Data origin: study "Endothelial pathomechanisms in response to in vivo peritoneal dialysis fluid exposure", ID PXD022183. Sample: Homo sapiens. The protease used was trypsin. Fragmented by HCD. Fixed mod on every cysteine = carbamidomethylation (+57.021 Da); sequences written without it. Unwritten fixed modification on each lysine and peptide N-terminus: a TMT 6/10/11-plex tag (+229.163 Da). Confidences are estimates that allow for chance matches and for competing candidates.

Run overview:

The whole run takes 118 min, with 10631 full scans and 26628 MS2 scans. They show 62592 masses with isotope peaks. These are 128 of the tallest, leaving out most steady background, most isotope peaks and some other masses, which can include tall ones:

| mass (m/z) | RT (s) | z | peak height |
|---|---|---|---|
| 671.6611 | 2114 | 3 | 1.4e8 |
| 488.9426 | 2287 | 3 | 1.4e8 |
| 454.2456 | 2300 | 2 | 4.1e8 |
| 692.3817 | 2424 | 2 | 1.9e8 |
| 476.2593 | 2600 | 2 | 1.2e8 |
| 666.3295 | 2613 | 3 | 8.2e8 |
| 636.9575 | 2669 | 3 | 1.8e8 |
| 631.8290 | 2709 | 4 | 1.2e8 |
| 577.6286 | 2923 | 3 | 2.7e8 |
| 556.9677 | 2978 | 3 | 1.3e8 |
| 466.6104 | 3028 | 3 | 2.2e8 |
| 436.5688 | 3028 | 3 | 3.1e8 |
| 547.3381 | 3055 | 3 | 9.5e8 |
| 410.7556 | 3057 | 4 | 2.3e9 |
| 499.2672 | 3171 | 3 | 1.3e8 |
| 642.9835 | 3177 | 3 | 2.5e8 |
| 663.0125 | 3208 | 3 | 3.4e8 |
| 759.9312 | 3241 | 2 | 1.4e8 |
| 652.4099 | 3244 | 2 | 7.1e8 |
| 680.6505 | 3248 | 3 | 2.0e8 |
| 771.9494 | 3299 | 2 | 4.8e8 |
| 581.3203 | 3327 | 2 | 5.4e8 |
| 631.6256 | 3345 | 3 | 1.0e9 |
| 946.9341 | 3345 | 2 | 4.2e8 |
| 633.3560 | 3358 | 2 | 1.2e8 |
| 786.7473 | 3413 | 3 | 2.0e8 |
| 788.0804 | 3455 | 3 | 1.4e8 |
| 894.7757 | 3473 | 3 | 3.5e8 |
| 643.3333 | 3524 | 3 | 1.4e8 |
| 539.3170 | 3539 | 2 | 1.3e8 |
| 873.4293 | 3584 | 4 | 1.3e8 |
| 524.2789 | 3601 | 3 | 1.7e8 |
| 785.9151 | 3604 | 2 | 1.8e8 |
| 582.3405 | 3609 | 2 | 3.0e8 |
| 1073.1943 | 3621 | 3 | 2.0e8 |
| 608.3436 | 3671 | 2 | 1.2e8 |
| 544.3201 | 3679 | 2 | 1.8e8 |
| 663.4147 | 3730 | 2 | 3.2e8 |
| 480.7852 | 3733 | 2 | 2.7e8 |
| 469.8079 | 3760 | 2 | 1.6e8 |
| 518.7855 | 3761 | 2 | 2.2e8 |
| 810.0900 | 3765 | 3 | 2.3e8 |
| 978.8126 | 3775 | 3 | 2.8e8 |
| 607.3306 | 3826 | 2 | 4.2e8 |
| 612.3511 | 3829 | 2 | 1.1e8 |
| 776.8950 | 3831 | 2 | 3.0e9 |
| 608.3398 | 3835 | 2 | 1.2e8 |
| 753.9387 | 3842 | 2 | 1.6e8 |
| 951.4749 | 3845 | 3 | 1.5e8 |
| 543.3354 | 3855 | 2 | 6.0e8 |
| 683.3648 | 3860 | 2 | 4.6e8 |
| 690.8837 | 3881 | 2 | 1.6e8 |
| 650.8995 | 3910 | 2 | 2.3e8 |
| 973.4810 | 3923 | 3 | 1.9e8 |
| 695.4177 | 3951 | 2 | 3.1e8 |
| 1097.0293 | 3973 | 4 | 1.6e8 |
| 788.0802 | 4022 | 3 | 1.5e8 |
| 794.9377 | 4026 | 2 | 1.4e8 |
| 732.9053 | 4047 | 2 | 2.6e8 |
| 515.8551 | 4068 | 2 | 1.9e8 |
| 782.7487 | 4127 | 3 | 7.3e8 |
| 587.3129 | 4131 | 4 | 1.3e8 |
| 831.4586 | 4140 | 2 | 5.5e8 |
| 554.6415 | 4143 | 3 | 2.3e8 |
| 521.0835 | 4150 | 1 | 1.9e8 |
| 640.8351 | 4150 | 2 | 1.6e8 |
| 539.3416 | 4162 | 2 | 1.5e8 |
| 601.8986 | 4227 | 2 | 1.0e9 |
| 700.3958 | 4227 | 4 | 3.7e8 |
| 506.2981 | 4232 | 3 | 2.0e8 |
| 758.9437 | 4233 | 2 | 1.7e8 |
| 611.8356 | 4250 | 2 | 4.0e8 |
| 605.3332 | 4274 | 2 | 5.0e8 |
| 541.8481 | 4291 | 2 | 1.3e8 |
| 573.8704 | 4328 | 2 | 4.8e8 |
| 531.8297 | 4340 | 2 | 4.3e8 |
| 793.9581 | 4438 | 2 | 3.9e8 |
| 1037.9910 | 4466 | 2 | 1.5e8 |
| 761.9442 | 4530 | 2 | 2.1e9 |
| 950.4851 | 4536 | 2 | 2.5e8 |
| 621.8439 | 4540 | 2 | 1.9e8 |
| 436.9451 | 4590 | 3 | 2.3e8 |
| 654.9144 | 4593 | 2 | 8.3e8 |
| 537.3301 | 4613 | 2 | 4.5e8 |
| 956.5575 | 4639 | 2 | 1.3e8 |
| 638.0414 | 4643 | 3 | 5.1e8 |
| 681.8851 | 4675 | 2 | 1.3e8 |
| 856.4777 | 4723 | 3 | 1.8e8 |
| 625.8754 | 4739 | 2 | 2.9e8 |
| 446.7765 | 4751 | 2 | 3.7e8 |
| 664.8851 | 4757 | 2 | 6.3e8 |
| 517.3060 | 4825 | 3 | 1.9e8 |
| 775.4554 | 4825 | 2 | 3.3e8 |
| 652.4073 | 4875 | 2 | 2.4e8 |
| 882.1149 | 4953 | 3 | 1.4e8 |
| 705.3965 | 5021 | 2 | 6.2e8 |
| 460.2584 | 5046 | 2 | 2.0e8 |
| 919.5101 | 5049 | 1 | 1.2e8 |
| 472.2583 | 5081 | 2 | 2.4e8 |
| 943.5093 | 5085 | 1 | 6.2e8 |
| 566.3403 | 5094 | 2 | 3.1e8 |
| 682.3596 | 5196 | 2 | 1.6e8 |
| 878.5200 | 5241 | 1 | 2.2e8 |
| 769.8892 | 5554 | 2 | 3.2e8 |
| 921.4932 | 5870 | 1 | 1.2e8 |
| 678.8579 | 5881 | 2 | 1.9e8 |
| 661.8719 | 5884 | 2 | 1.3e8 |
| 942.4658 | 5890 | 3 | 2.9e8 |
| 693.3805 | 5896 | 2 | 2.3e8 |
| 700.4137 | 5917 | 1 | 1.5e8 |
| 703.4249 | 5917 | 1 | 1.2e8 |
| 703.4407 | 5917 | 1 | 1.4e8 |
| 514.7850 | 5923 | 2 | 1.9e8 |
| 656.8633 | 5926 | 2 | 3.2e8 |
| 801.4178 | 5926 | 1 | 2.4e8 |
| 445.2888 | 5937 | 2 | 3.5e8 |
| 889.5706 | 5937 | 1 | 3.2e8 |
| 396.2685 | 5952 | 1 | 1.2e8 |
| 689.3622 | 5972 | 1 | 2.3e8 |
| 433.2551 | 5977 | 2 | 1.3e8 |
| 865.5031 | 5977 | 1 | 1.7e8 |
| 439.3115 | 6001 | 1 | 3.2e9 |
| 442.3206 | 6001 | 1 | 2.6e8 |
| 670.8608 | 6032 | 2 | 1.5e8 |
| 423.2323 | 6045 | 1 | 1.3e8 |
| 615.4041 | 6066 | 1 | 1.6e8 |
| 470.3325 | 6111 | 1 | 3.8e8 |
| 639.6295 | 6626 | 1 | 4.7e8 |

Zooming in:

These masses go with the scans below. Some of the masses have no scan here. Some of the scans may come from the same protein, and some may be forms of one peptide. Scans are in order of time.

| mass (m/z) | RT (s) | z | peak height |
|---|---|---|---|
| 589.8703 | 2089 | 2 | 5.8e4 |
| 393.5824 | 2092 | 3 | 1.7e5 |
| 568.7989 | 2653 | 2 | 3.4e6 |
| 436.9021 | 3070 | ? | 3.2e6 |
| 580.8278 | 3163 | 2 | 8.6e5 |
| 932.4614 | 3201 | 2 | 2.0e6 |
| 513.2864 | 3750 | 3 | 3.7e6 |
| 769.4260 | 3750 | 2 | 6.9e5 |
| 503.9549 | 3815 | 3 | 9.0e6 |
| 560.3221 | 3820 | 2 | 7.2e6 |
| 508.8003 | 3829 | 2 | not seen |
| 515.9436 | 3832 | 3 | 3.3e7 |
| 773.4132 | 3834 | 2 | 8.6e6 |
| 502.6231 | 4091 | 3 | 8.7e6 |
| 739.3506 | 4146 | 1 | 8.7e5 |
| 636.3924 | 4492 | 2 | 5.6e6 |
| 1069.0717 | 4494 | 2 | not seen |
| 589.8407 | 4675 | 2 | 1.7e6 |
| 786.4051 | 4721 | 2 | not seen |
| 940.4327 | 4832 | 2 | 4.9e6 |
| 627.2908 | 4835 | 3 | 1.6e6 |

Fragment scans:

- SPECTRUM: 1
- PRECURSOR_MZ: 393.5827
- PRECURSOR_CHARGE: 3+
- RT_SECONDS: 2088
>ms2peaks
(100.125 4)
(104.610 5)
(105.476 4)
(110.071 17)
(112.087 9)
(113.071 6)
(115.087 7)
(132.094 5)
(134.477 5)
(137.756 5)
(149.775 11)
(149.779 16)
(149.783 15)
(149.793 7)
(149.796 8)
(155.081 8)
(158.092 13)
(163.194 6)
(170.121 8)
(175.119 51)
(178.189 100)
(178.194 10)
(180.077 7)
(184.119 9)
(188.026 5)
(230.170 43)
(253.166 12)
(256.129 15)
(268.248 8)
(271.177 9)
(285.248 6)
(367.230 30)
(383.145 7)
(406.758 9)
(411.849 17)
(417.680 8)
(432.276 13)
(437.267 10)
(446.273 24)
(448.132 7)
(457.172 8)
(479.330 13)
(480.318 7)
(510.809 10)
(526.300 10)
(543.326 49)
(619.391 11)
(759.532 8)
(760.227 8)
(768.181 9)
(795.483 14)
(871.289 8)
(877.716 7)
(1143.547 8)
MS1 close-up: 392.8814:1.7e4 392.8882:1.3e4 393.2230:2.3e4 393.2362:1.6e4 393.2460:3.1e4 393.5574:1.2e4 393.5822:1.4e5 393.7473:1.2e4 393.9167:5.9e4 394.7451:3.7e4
Fragment assignments:
mz,ion
175.119,y1 +R
446.273,y4 +GTL
543.326,y5 +P
406.758,y7^2 +LR
367.230,b1 +H
184.119,b1^2
480.318,b2 +L
158.092,y1-17
271.177,y2-17
526.300,y5-17
795.483,y7-17
619.391,b3-17
437.267,b6-18^2
256.129,internal PGT
110.071,Imm-H
112.087,Imm-R-17
230.170,whole tag
Assignment: HLRPGTLR, 0.98

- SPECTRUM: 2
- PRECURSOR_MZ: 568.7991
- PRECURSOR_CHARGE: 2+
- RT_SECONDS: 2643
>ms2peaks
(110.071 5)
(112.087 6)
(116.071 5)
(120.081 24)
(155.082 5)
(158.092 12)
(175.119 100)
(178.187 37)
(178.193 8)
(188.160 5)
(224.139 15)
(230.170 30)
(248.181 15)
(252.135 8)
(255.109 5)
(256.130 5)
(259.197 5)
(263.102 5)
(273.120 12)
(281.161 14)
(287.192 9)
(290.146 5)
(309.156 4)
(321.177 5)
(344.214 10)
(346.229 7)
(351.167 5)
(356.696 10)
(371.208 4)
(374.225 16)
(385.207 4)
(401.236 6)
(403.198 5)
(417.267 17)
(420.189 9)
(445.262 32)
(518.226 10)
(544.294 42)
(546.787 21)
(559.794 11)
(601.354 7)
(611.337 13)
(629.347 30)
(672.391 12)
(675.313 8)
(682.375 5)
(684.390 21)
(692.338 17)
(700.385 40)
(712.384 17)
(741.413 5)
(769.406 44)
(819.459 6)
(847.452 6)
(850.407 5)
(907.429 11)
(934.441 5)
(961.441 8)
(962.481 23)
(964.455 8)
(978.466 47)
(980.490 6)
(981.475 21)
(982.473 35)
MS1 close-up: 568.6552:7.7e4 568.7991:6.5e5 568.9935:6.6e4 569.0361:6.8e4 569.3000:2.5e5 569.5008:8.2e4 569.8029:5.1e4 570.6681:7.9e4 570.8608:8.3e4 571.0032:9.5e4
Fragment assignments:
mz,ion
175.119,y1 +R
290.146,y2 +D
692.338,y6
850.407,y8 +GT
287.192,b1 +G
344.214,b2 +G
445.262,b3 +T
629.347,b5 +PS
700.385,b6 +A
847.452,b7 +F
962.481,b8 +D
158.092,y1-17
273.120,y2-17
420.189,y3-17
675.313,y6-17
611.337,b5-18
682.375,b6-18
259.197,a1
417.267,a3
601.354,a5
672.391,a6
819.459,a7
559.794,prec-18^2
256.130,internal GTP
263.102,internal FD
403.198,internal PSAF
518.226,internal PSAFD
112.087,Imm-R-17
120.081,Imm-F
230.170,whole tag
Assignment: GGTPSAFDR, 0.99

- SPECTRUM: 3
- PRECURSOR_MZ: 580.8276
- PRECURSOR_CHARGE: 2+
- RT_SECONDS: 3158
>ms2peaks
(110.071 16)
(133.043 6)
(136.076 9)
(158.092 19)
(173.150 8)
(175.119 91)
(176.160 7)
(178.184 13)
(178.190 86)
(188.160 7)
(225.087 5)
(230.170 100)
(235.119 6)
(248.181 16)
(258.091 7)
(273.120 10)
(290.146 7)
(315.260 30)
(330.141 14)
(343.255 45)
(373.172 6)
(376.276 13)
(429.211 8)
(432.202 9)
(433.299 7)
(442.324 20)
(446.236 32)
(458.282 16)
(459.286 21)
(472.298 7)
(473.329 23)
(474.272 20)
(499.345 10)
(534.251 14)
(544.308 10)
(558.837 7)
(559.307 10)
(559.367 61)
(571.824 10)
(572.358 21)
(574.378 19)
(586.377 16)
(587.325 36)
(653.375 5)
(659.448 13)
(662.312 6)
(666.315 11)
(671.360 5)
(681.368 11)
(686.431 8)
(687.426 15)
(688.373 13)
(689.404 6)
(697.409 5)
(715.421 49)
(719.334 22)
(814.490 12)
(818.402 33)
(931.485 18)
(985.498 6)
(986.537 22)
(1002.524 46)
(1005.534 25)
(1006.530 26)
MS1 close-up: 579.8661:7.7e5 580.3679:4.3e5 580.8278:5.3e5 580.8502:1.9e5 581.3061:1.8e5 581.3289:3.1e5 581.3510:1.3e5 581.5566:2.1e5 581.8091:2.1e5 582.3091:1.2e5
Fragment assignments:
mz,ion
175.119,y1 +R
290.146,y2 +D
446.236,y4 +VG
662.312,y6 +SE
719.334,y7 +G
818.402,y8 +V
343.255,b1 +L
442.324,b2 +V
499.345,b3 +G
586.377,b4 +S
715.421,b5 +E
814.490,b6 +V
986.537,b8 +GD
158.092,y1-17
273.120,y2-17
330.141,y3-17
429.211,y4-17
697.409,b5-18
315.260,a1
687.426,a5
571.824,prec-18^2
373.172,internal VGSE
230.170,whole tag
Assignment: LVGSEVGDR, 0.99

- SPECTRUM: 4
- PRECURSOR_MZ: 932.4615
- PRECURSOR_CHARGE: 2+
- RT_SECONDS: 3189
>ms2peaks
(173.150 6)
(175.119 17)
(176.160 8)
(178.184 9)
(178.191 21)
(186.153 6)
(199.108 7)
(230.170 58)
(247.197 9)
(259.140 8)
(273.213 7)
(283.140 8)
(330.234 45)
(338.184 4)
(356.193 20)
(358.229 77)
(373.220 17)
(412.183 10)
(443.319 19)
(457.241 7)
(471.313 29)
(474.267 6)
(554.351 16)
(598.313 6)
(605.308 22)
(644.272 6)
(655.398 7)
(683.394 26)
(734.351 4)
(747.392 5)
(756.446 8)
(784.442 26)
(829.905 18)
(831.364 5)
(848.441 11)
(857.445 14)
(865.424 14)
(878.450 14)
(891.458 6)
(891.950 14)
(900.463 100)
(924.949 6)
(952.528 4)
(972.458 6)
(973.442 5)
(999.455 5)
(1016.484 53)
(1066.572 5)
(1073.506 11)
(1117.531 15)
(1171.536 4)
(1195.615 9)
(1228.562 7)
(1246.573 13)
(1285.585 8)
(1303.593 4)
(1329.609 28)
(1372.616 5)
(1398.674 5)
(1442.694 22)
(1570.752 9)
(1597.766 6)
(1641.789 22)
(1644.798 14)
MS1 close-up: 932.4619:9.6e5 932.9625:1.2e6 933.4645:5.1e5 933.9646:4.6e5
Fragment assignments:
mz,ion
175.119,y1 +R
373.220,y3 +PT
474.267,y4 +T
605.308,y5 +M
734.351,y6 +E
1016.484,y9 +PAN
1117.531,y10 +T
1246.573,y11 +E
358.229,b1 +Q
471.313,b2 +L
747.392,b4 +M[Oxidation]E
848.441,b5 +T
259.140,y2-17
356.193,y3-17
457.241,y4-17
831.364,y7-17
999.455,y9-17
1228.562,y11-18
1329.609,y12-64
1442.694,y13-64
554.351,b3-64
683.394,b4-64
784.442,b5-64
952.528,b7-64
1066.572,b8-64
1195.615,b9-64
1570.752,b12-18
330.234,a1
443.319,a2
900.463,prec-64^2
283.140,internal PAN
412.183,internal PANE
644.272,internal PANEMT
230.170,whole tag
Assignment: QLM[Oxidation]ETPANEMTPTR, 0.99

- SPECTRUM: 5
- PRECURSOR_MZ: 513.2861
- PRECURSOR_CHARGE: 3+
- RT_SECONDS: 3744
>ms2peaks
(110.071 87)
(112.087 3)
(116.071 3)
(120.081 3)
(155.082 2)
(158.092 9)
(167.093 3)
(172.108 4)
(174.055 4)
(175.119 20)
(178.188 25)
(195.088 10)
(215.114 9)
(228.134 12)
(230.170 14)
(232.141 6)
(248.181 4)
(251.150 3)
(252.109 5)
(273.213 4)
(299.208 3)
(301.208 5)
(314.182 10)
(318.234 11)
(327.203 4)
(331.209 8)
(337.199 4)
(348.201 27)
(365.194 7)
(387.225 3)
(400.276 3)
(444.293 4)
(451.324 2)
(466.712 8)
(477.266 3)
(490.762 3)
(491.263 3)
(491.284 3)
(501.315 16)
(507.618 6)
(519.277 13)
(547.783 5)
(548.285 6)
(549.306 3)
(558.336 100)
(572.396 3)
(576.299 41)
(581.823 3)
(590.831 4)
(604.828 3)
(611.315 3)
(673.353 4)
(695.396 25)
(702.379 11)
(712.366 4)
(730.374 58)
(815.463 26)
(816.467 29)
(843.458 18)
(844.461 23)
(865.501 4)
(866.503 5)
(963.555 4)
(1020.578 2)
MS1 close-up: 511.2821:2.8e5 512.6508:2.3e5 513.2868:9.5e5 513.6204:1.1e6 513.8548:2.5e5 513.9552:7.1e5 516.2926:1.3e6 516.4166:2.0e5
Fragment assignments:
mz,ion
175.119,y1 +R
232.141,y2 +G
331.209,y3 +V
444.293,y4 +I
501.315,y5 +G
558.336,y6 +G
695.396,y7 +H
348.201,y7^2
865.501,y9 +GL
301.208,b1 +A
519.277,b2 +W[Dioxidation]
576.299,b3 +G
673.353,b4 +P
730.374,b5 +G
843.458,b6 +L
490.762,b7^2 +H
547.783,b9^2 +GG
158.092,y1-17
215.114,y2-17
314.182,y3-17
712.366,b5-18
273.213,a1
491.284,a2
702.379,a5
815.463,a6
155.082,internal GP
167.093,internal HG-28
195.088,internal HG
228.134,internal GGI
251.150,internal LH
252.109,internal HGG
327.203,internal GGIV
365.194,internal GLHG
110.071,Imm-H
112.087,Imm-R-17
230.170,whole tag
491.263,b7^2 isotope
548.285,b9^2 isotope
Assignment: AW[Dioxidation]GPGLHGGIVGR, 0.90

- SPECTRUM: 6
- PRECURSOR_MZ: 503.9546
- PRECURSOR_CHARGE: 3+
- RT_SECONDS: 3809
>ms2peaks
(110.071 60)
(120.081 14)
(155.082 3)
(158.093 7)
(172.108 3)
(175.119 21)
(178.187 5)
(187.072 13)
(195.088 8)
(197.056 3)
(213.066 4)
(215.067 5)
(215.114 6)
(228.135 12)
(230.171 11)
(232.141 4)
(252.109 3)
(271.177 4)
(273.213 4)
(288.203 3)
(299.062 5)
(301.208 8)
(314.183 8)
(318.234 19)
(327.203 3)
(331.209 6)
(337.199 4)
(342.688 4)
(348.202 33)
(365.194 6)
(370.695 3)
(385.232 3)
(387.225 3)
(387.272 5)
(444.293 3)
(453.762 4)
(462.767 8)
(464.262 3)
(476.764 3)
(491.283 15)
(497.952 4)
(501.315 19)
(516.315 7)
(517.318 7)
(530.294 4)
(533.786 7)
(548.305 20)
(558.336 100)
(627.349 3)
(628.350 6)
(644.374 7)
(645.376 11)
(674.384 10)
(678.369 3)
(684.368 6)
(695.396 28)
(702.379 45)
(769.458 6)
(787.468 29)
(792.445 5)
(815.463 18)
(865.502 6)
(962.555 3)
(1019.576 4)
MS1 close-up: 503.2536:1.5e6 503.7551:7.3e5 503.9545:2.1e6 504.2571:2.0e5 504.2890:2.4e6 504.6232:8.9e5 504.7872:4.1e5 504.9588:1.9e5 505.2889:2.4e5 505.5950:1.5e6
Relative to scan 5, the neutral mass is about 27.99 Da lighter. The peaks in common include scan 5's y2, y3, y4, y5, y6, y7, y7^2 and y9. Moved by the same mass, divided by the ion's charge: that scan's b2 to 491.283, b3 to 548.305, b5 to 702.379, b6 to 815.463, b7^2 to 476.764.
Fragment assignments:
mz,ion
175.119,y1 +R
232.141,y2 +G
331.209,y3 +V
444.293,y4 +I
501.315,y5 +G
558.336,y6 +G
695.396,y7 +H
348.202,y7^2
865.502,y9 +GL
962.555,y10 +P
1019.576,y11 +G
301.208,b1 +A
491.283,b2 +W[Trp->Kynurenin]
548.305,b3 +G
702.379,b5 +PG
815.463,b6 +L
476.764,b7^2 +H
533.786,b9^2 +GG
158.093,y1-17
215.114,y2-17
314.183,y3-17
678.369,y7-17
530.294,b3-18
627.349,b4-18
684.368,b5-18
273.213,a1
674.384,a5
787.468,a6
497.952,prec-18^3
155.082,internal GP
195.088,internal HG
228.135,internal GGI
252.109,internal HGG
327.203,internal GGIV
365.194,internal GLHG
110.071,Imm-H
230.171,whole tag
Assignment: AW[Trp->Kynurenin]GPGLHGGIVGR, 0.90

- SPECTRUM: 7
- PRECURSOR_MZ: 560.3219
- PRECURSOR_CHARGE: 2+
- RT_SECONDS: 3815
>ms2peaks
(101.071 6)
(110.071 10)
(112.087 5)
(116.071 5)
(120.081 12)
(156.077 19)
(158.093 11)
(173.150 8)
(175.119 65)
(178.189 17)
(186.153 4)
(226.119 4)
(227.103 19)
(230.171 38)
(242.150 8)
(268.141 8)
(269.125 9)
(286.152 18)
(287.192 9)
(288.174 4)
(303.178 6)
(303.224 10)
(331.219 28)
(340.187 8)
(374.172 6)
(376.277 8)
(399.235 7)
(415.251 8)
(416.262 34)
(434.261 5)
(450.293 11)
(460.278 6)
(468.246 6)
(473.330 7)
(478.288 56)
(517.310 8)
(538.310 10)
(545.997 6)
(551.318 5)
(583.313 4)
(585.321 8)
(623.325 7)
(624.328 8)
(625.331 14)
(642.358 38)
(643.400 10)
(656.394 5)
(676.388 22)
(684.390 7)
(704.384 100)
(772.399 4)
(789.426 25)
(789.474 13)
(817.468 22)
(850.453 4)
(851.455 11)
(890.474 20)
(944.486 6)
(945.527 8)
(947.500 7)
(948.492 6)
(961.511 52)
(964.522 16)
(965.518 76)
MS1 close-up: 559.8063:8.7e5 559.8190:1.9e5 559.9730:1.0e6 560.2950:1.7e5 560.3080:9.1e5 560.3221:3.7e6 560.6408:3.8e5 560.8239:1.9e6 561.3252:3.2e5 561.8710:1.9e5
Fragment assignments:
mz,ion
175.119,y1 +R
303.178,y2 +Q
416.262,y3 +I
642.358,y5 +PE
789.426,y6 +F
331.219,b1 +T
478.288,b2 +F
704.384,b4 +PE
817.468,b5 +I
945.527,b6 +Q
158.093,y1-17
286.152,y2-17
399.235,y3-17
625.331,y5-17
772.399,y6-17
460.278,b2-18
303.224,a1
450.293,a2
676.388,a4
789.474,a5
551.318,prec-18^2
227.103,internal PE
242.150,internal IQ
340.187,internal PEI
374.172,internal FPE
468.246,internal PEIQ
101.071,Imm-Q
112.087,Imm-R-17
120.081,Imm-F
230.171,whole tag
Assignment: TFPEIQR, 0.95

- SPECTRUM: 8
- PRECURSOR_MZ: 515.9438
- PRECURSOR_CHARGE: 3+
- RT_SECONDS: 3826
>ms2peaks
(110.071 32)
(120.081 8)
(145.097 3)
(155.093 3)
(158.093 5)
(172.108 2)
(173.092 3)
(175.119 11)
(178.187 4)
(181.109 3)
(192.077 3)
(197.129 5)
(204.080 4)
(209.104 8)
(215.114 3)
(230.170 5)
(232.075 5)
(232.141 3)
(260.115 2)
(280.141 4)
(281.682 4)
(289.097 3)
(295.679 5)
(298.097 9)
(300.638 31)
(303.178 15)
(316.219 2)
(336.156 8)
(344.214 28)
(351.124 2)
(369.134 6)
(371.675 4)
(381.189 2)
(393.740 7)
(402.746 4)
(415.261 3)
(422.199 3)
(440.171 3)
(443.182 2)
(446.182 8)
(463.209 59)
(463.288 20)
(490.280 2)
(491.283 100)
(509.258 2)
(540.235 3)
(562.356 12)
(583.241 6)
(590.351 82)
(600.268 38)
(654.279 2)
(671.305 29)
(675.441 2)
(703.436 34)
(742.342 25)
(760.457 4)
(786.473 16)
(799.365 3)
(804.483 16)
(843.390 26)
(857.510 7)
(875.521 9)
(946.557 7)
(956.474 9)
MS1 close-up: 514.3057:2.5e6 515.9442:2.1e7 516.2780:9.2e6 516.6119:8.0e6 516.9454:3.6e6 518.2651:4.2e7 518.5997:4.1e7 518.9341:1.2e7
Fragment assignments:
mz,ion
175.119,y1 +R
232.141,y2 +G
303.178,y3 +A
463.209,y4 +C
600.268,y5 +H
300.638,y5^2
671.305,y6 +A
336.156,y6^2
742.342,y7 +A
371.675,y7^2
843.390,y8 +T
422.199,y8^2
956.474,y9 +L
344.214,b1 +N
491.283,b2 +F
590.351,b3 +V
703.436,b4 +L
804.483,b5 +T
875.521,b6 +A
946.557,b7 +A
158.093,y1-17
215.114,y2-17
446.182,y4-17
583.241,y5-17
654.279,y6-17
786.473,b5-18
857.510,b6-18
316.219,a1
463.288,a2
562.356,a3
675.441,a4
145.097,internal TA-28
173.092,internal TA
181.109,internal AH-28
204.080,internal CA-28
209.104,internal AH
232.075,internal CA
280.141,internal AAH
289.097,internal CAG
298.097,internal HC
369.134,internal AHC
381.189,internal TAAH
440.171,internal AAHC
110.071,Imm-H
120.081,Imm-F
230.170,whole tag
Assignment: NFVLTAAHCAGR, 0.99

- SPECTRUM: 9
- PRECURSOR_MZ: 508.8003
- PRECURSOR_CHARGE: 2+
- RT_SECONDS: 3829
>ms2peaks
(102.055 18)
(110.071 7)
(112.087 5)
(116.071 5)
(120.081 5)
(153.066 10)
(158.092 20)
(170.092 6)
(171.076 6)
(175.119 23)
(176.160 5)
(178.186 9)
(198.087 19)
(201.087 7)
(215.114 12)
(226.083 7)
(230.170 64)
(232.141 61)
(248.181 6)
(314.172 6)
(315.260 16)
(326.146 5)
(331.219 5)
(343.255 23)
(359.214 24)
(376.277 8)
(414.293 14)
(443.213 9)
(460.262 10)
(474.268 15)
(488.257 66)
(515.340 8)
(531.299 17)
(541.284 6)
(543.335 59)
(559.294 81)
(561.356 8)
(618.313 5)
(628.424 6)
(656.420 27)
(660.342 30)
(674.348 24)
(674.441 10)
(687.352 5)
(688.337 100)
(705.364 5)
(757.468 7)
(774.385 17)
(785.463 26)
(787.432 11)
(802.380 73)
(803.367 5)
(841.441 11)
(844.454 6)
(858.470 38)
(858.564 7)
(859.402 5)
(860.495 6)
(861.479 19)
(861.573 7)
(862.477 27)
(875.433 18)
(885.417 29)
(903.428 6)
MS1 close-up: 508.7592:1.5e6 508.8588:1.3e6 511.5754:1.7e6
Fragment assignments:
mz,ion
175.119,y1 +R
232.141,y2 +G
474.268,y4 +LE
674.348,y6 +AE
343.255,b1 +L
414.293,b2 +A
543.335,b3 +E
656.420,b4 +L
785.463,b5 +E
158.092,y1-17
215.114,y2-17
315.260,a1
515.340,a3
628.424,a4
757.468,a5
314.172,internal AEL
443.213,internal AELE
102.055,Imm-E
112.087,Imm-R-17
230.170,whole tag
Assignment: LAELEGR, 0.85; else IAELEGR, 0.10

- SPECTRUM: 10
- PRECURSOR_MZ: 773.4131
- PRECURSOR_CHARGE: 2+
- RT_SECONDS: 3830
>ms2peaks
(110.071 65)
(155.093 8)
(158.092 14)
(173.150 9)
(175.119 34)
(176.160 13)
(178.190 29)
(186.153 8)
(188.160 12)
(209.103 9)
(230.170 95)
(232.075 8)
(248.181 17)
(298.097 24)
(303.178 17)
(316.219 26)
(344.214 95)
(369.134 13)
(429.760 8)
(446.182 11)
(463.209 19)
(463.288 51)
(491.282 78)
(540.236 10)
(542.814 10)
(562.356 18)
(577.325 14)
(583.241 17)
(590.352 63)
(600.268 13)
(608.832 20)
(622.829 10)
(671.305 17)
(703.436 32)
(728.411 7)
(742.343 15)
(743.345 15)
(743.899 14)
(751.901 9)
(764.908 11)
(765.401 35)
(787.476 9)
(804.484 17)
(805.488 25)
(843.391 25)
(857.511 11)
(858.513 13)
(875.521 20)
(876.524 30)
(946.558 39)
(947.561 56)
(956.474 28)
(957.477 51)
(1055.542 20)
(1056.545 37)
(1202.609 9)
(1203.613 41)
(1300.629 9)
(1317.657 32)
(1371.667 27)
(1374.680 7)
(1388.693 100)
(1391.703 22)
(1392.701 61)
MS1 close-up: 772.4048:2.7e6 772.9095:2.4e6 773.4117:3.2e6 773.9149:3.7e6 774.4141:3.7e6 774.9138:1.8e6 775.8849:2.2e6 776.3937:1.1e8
Same neutral mass as scan 8, in a different charge state and at about the same time. Shared peaks include that scan's y1, y3, y4, y5, y6, y7, y8 and y9.
Fragment assignments:
mz,ion
175.119,y1 +R
303.178,y3 +AG
463.209,y4 +C
600.268,y5 +H
671.305,y6 +A
742.343,y7 +A
843.391,y8 +T
956.474,y9 +L
1055.542,y10 +V
1202.609,y11 +F
344.214,b1 +N
491.282,b2 +F
590.352,b3 +V
703.436,b4 +L
804.484,b5 +T
875.521,b6 +A
946.558,b7 +A
158.092,y1-17
446.182,y4-17
583.241,y5-17
857.511,b6-18
316.219,a1
463.288,a2
562.356,a3
209.103,internal AH
232.075,internal CA
298.097,internal HC
369.134,internal AHC
110.071,Imm-H
230.170,whole tag
Assignment: NFVLTAAHCAGR, 0.99

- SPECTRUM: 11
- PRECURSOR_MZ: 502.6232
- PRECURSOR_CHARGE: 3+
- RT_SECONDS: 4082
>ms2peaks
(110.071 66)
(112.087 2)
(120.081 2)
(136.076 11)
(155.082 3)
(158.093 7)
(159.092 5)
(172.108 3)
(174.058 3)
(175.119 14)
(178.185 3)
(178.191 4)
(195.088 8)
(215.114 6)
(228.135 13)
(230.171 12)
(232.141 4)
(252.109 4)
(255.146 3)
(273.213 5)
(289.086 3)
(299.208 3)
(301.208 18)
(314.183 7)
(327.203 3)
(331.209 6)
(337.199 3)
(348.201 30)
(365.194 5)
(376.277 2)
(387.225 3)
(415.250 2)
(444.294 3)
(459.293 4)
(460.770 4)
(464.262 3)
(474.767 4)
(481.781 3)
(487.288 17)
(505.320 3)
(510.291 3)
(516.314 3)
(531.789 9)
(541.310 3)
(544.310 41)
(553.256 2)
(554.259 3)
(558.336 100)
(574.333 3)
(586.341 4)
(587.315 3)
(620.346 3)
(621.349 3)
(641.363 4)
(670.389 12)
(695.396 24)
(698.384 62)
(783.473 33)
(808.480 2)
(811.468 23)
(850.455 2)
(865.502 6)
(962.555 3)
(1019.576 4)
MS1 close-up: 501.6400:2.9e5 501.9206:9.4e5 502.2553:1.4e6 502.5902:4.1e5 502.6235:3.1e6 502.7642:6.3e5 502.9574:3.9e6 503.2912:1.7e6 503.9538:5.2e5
Relative to scan 6, the neutral mass is about 3.99 Da lighter. Recurring here: that scan's y3, y4, y6, y7, y7^2, y9, y10 and y11. Shifted by that mass, divided by the ion's charge: that scan's b2 to 487.288, b3 to 544.310, b5 to 698.384, b6 to 811.468, b7^2 to 474.767.
Fragment assignments:
mz,ion
175.119,y1 +R
232.141,y2 +G
331.209,y3 +V
444.294,y4 +I
558.336,y6 +GG
695.396,y7 +H
348.201,y7^2
808.480,y8 +L
865.502,y9 +G
962.555,y10 +P
481.781,y10^2
1019.576,y11 +G
510.291,y11^2
301.208,b1 +A
487.288,b2 +W
544.310,b3 +G
641.363,b4 +P
698.384,b5 +G
811.468,b6 +L
474.767,b7^2 +H
531.789,b9^2 +GG
158.093,y1-17
215.114,y2-17
314.183,y3-17
541.310,y6-17
273.213,a1
459.293,a2
516.314,a3
670.389,a5
783.473,a6
155.082,internal GP
195.088,internal HG
228.135,internal GGI
252.109,internal HGG
327.203,internal GGIV
365.194,internal GLHG
110.071,Imm-H
112.087,Imm-R-17
159.092,Imm-W
230.171,whole tag
Assignment: AWGPGLHGGIVGR, 0.99

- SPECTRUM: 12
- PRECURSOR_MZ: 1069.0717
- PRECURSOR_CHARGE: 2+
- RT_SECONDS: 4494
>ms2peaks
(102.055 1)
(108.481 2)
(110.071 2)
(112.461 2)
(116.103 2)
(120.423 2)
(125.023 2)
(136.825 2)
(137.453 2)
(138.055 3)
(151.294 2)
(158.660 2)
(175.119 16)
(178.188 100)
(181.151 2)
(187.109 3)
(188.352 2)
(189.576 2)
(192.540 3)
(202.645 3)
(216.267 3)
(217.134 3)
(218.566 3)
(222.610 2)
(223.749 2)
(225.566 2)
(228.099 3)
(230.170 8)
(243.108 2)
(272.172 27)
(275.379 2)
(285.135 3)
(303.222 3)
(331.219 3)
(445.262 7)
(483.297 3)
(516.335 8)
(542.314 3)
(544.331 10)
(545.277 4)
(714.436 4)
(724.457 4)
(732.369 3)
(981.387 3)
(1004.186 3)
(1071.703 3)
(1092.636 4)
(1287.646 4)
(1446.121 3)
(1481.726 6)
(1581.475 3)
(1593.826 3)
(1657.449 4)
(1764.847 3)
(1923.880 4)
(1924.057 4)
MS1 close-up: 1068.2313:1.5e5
Fragment assignments:
mz,ion
175.119,y1 +R
732.369,y6
1593.826,y15
331.219,b1 +T
445.262,b2 +N
544.331,b3 +V
714.436,b5 +LG
1092.636,b8 +HLQ
303.222,a1
516.335,a3
243.108,internal QGG
110.071,Imm-H
230.170,whole tag
Assignment: TNVLGHLQQGGAPTPFDR, 0.80

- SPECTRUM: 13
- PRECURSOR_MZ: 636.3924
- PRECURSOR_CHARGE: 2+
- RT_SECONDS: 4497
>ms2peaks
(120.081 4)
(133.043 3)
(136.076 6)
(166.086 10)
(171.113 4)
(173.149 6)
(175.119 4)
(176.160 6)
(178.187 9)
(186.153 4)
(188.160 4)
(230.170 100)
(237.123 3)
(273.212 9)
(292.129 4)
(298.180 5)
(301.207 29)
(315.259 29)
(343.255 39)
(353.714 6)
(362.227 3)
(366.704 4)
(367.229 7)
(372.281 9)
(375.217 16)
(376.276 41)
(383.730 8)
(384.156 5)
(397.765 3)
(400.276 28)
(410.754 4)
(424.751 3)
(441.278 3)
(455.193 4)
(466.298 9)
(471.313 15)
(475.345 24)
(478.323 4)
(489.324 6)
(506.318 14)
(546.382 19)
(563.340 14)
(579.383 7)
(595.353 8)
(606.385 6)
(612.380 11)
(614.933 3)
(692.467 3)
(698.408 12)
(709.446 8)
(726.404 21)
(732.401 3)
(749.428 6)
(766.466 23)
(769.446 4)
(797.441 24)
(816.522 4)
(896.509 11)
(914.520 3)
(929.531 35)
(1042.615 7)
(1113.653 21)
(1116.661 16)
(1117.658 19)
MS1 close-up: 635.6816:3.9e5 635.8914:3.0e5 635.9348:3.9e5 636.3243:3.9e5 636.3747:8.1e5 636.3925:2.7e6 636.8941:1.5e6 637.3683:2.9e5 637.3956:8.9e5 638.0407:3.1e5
Fragment assignments:
mz,ion
376.276,y1 +K
475.345,y2 +V
546.382,y3 +A
709.446,y4 +Y
766.466,y5 +G
929.531,y6 +Y
343.255,b1 +I
506.318,b2 +Y
563.340,b3 +G
726.404,b4 +Y
797.441,b5 +A
896.509,b6 +V
315.259,a1
478.323,a2
698.408,a4
769.446,a5
171.113,internal AV
292.129,internal GYA
384.156,internal YGY
455.193,internal YGYA
136.076,Imm-Y
230.170,whole tag
Assignment: IYGYAVK, 0.99

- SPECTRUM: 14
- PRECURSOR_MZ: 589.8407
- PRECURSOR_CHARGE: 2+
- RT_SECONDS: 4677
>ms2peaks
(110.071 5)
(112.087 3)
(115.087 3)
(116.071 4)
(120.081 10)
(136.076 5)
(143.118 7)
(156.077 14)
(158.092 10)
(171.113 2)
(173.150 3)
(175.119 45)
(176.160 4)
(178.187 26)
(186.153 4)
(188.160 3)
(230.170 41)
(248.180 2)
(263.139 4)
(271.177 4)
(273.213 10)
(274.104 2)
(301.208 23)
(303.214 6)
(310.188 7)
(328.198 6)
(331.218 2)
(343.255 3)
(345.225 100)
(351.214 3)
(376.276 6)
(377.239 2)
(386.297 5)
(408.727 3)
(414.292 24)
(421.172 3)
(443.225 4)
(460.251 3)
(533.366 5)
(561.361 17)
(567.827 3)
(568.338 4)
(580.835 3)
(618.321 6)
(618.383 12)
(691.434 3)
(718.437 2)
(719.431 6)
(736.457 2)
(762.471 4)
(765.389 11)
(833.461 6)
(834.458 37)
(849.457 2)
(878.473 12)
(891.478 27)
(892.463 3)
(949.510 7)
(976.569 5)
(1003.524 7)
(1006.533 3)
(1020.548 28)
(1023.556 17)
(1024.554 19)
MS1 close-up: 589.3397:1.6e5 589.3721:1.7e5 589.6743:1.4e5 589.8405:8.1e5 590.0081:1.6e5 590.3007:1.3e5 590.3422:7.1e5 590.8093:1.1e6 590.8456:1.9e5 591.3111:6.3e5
Fragment assignments:
mz,ion
175.119,y1 +R
345.225,y3 +GI
460.251,y4 +D
618.321,y6 +GT
765.389,y7 +F
878.473,y8 +L
301.208,b1 +A
414.292,b2 +L
561.361,b3 +F
618.383,b4 +G
719.431,b5 +T
834.458,b6 +D
891.478,b7 +G
158.092,y1-17
271.177,y2-17
328.198,y3-17
443.225,y4-17
273.213,a1
386.297,a2
533.366,a3
691.434,a5
580.835,prec-18^2
143.118,internal GI-28
171.113,internal GI
274.104,internal GTD
421.172,internal FGTD
112.087,Imm-R-17
120.081,Imm-F
230.170,whole tag
Assignment: ALFGTDGIR, 0.99

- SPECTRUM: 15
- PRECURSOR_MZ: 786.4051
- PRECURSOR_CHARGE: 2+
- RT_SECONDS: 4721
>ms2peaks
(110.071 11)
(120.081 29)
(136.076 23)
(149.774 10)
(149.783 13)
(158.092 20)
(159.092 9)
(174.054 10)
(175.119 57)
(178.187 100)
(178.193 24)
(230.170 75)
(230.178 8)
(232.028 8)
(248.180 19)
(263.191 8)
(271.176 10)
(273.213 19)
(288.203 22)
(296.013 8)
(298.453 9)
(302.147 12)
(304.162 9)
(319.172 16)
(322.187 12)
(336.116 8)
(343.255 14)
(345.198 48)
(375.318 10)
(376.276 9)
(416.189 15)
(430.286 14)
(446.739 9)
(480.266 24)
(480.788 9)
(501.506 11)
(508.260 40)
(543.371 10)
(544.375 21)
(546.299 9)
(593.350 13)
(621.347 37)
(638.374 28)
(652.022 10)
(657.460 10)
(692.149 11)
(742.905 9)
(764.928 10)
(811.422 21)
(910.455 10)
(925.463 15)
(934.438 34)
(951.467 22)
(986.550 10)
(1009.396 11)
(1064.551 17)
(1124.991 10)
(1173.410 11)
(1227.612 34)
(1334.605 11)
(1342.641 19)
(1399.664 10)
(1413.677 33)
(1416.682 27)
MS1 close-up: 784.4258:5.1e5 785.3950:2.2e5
Fragment assignments:
mz,ion
175.119,y1 +R
319.172,y3 +SG
546.299,y5 +LN
951.467,y8 +W[Trp->Kynurenin]NT
1064.551,y9 +I
1227.612,y10 +Y
345.198,b1 +D
508.260,b2 +Y
621.347,b3 +I
811.422,b4 +W[Trp->Kynurenin]
925.463,b5 +N
158.092,y1-17
302.147,y3-17
416.189,y4-17
934.438,y8-17
480.266,a2
593.350,a3
136.076,Imm-Y
159.092,Imm-W
230.170,whole tag
Assignment: DYIW[Trp->Kynurenin]NTLNSGR, 0.90

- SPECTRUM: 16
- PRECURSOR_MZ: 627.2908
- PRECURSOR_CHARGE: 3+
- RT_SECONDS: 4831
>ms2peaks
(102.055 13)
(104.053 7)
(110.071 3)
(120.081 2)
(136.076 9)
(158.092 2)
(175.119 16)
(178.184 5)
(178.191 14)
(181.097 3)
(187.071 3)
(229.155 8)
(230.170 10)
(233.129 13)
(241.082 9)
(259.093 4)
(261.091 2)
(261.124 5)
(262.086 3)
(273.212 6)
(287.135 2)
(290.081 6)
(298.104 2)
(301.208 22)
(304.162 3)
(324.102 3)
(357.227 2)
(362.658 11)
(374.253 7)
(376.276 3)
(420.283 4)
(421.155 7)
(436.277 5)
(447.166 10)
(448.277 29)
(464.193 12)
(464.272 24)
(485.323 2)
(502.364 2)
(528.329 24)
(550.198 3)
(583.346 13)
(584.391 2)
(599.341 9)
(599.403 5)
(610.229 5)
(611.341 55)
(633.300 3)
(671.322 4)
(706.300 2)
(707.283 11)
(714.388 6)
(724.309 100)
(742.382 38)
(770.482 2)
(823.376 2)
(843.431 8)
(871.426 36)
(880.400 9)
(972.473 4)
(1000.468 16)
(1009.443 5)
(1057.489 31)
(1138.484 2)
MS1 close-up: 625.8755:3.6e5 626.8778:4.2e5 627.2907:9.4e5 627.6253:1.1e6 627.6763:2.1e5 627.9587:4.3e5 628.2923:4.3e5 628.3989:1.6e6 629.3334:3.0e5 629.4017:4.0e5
Fragment assignments:
mz,ion
175.119,y1 +R
304.162,y2 +E
464.193,y3 +C
724.309,y5 +PY
362.658,y5^2
823.376,y6 +V
880.400,y7 +G
1009.443,y8 +E
1138.484,y9 +E
301.208,b1 +A
448.277,b2 +F
611.341,b3 +Y
742.382,b4 +M
871.426,b5 +E
1000.468,b6 +E
1057.489,b7 +G
158.092,y1-17
287.135,y2-17
447.166,y3-17
610.229,y4-17
706.300,y5-18
707.283,y5-17
273.212,a1
420.283,a2
583.346,a3
714.388,a4
843.431,a5
972.473,a6
187.071,internal EG
233.129,internal PY-28
241.082,internal EE-18
259.093,internal EE
261.091,internal ME
261.124,internal PY
262.086,internal CE-28
290.081,internal CE
324.102,internal YC
421.155,internal PYC
550.198,internal PYCE
102.055,Imm-E
104.053,Imm-M
120.081,Imm-F
136.076,Imm-Y
230.170,whole tag
Assignment: AFYMEEGVPYCER, 0.99

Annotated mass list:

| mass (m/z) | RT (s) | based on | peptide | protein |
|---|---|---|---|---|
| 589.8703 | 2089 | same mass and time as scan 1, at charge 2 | HLRPGTLR | NME7 |
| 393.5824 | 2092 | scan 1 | HLRPGTLR | NME7 |
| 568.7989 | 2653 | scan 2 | GGTPSAFDR | PFKL (or a close relative) |
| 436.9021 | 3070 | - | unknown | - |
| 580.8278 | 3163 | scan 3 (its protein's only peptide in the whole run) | LVGSEVGDR | IRF3 (rests on one peptide) |
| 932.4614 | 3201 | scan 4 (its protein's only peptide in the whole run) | QLM[Oxidation]ETPANEMTPTR | LAP3 (rests on one peptide) |
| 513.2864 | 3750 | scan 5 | AW[Dioxidation]GPGLHGGIVGR | FLNB |
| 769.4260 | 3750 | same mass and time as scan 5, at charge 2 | AW[Dioxidation]GPGLHGGIVGR | FLNB |
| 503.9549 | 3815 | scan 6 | AW[Trp->Kynurenin]GPGLHGGIVGR | FLNB |
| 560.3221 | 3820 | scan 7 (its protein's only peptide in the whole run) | TFPEIQR | Immunoglobulin delta heavy chain (P0DOX3) (or a close relative) (rests on one peptide) |
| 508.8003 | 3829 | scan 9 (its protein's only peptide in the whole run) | LAELEGR | TRIM56 (or a close relative) (rests on one peptide) |
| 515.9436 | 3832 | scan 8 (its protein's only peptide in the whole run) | NFVLTAAHCAGR | CMA1 (rests on one peptide) |
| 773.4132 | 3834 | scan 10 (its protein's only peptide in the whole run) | NFVLTAAHCAGR | CMA1 (rests on one peptide) |
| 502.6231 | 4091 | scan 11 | AWGPGLHGGIVGR | FLNB |
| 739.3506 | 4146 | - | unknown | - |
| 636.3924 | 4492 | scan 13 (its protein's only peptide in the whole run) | IYGYAVK | TMT1A (rests on one peptide) |
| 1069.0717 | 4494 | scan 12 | TNVLGHLQQGGAPTPFDR (uncertain) | PFKL, if the peptide is right |
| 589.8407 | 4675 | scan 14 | ALFGTDGIR | NME7 |
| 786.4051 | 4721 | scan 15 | DYIW[Trp->Kynurenin]NTLNSGR | CS |
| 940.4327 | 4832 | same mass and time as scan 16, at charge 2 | AFYMEEGVPYCER | PDLIM7 |
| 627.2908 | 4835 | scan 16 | AFYMEEGVPYCER | PDLIM7 |

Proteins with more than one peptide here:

- Scans 1 and 14: 2 peptides of Nucleoside diphosphate kinase homolog 7 (NME7, Q9Y5B8). These scans cover residues 194-202 and 335-342 of its 376 residues.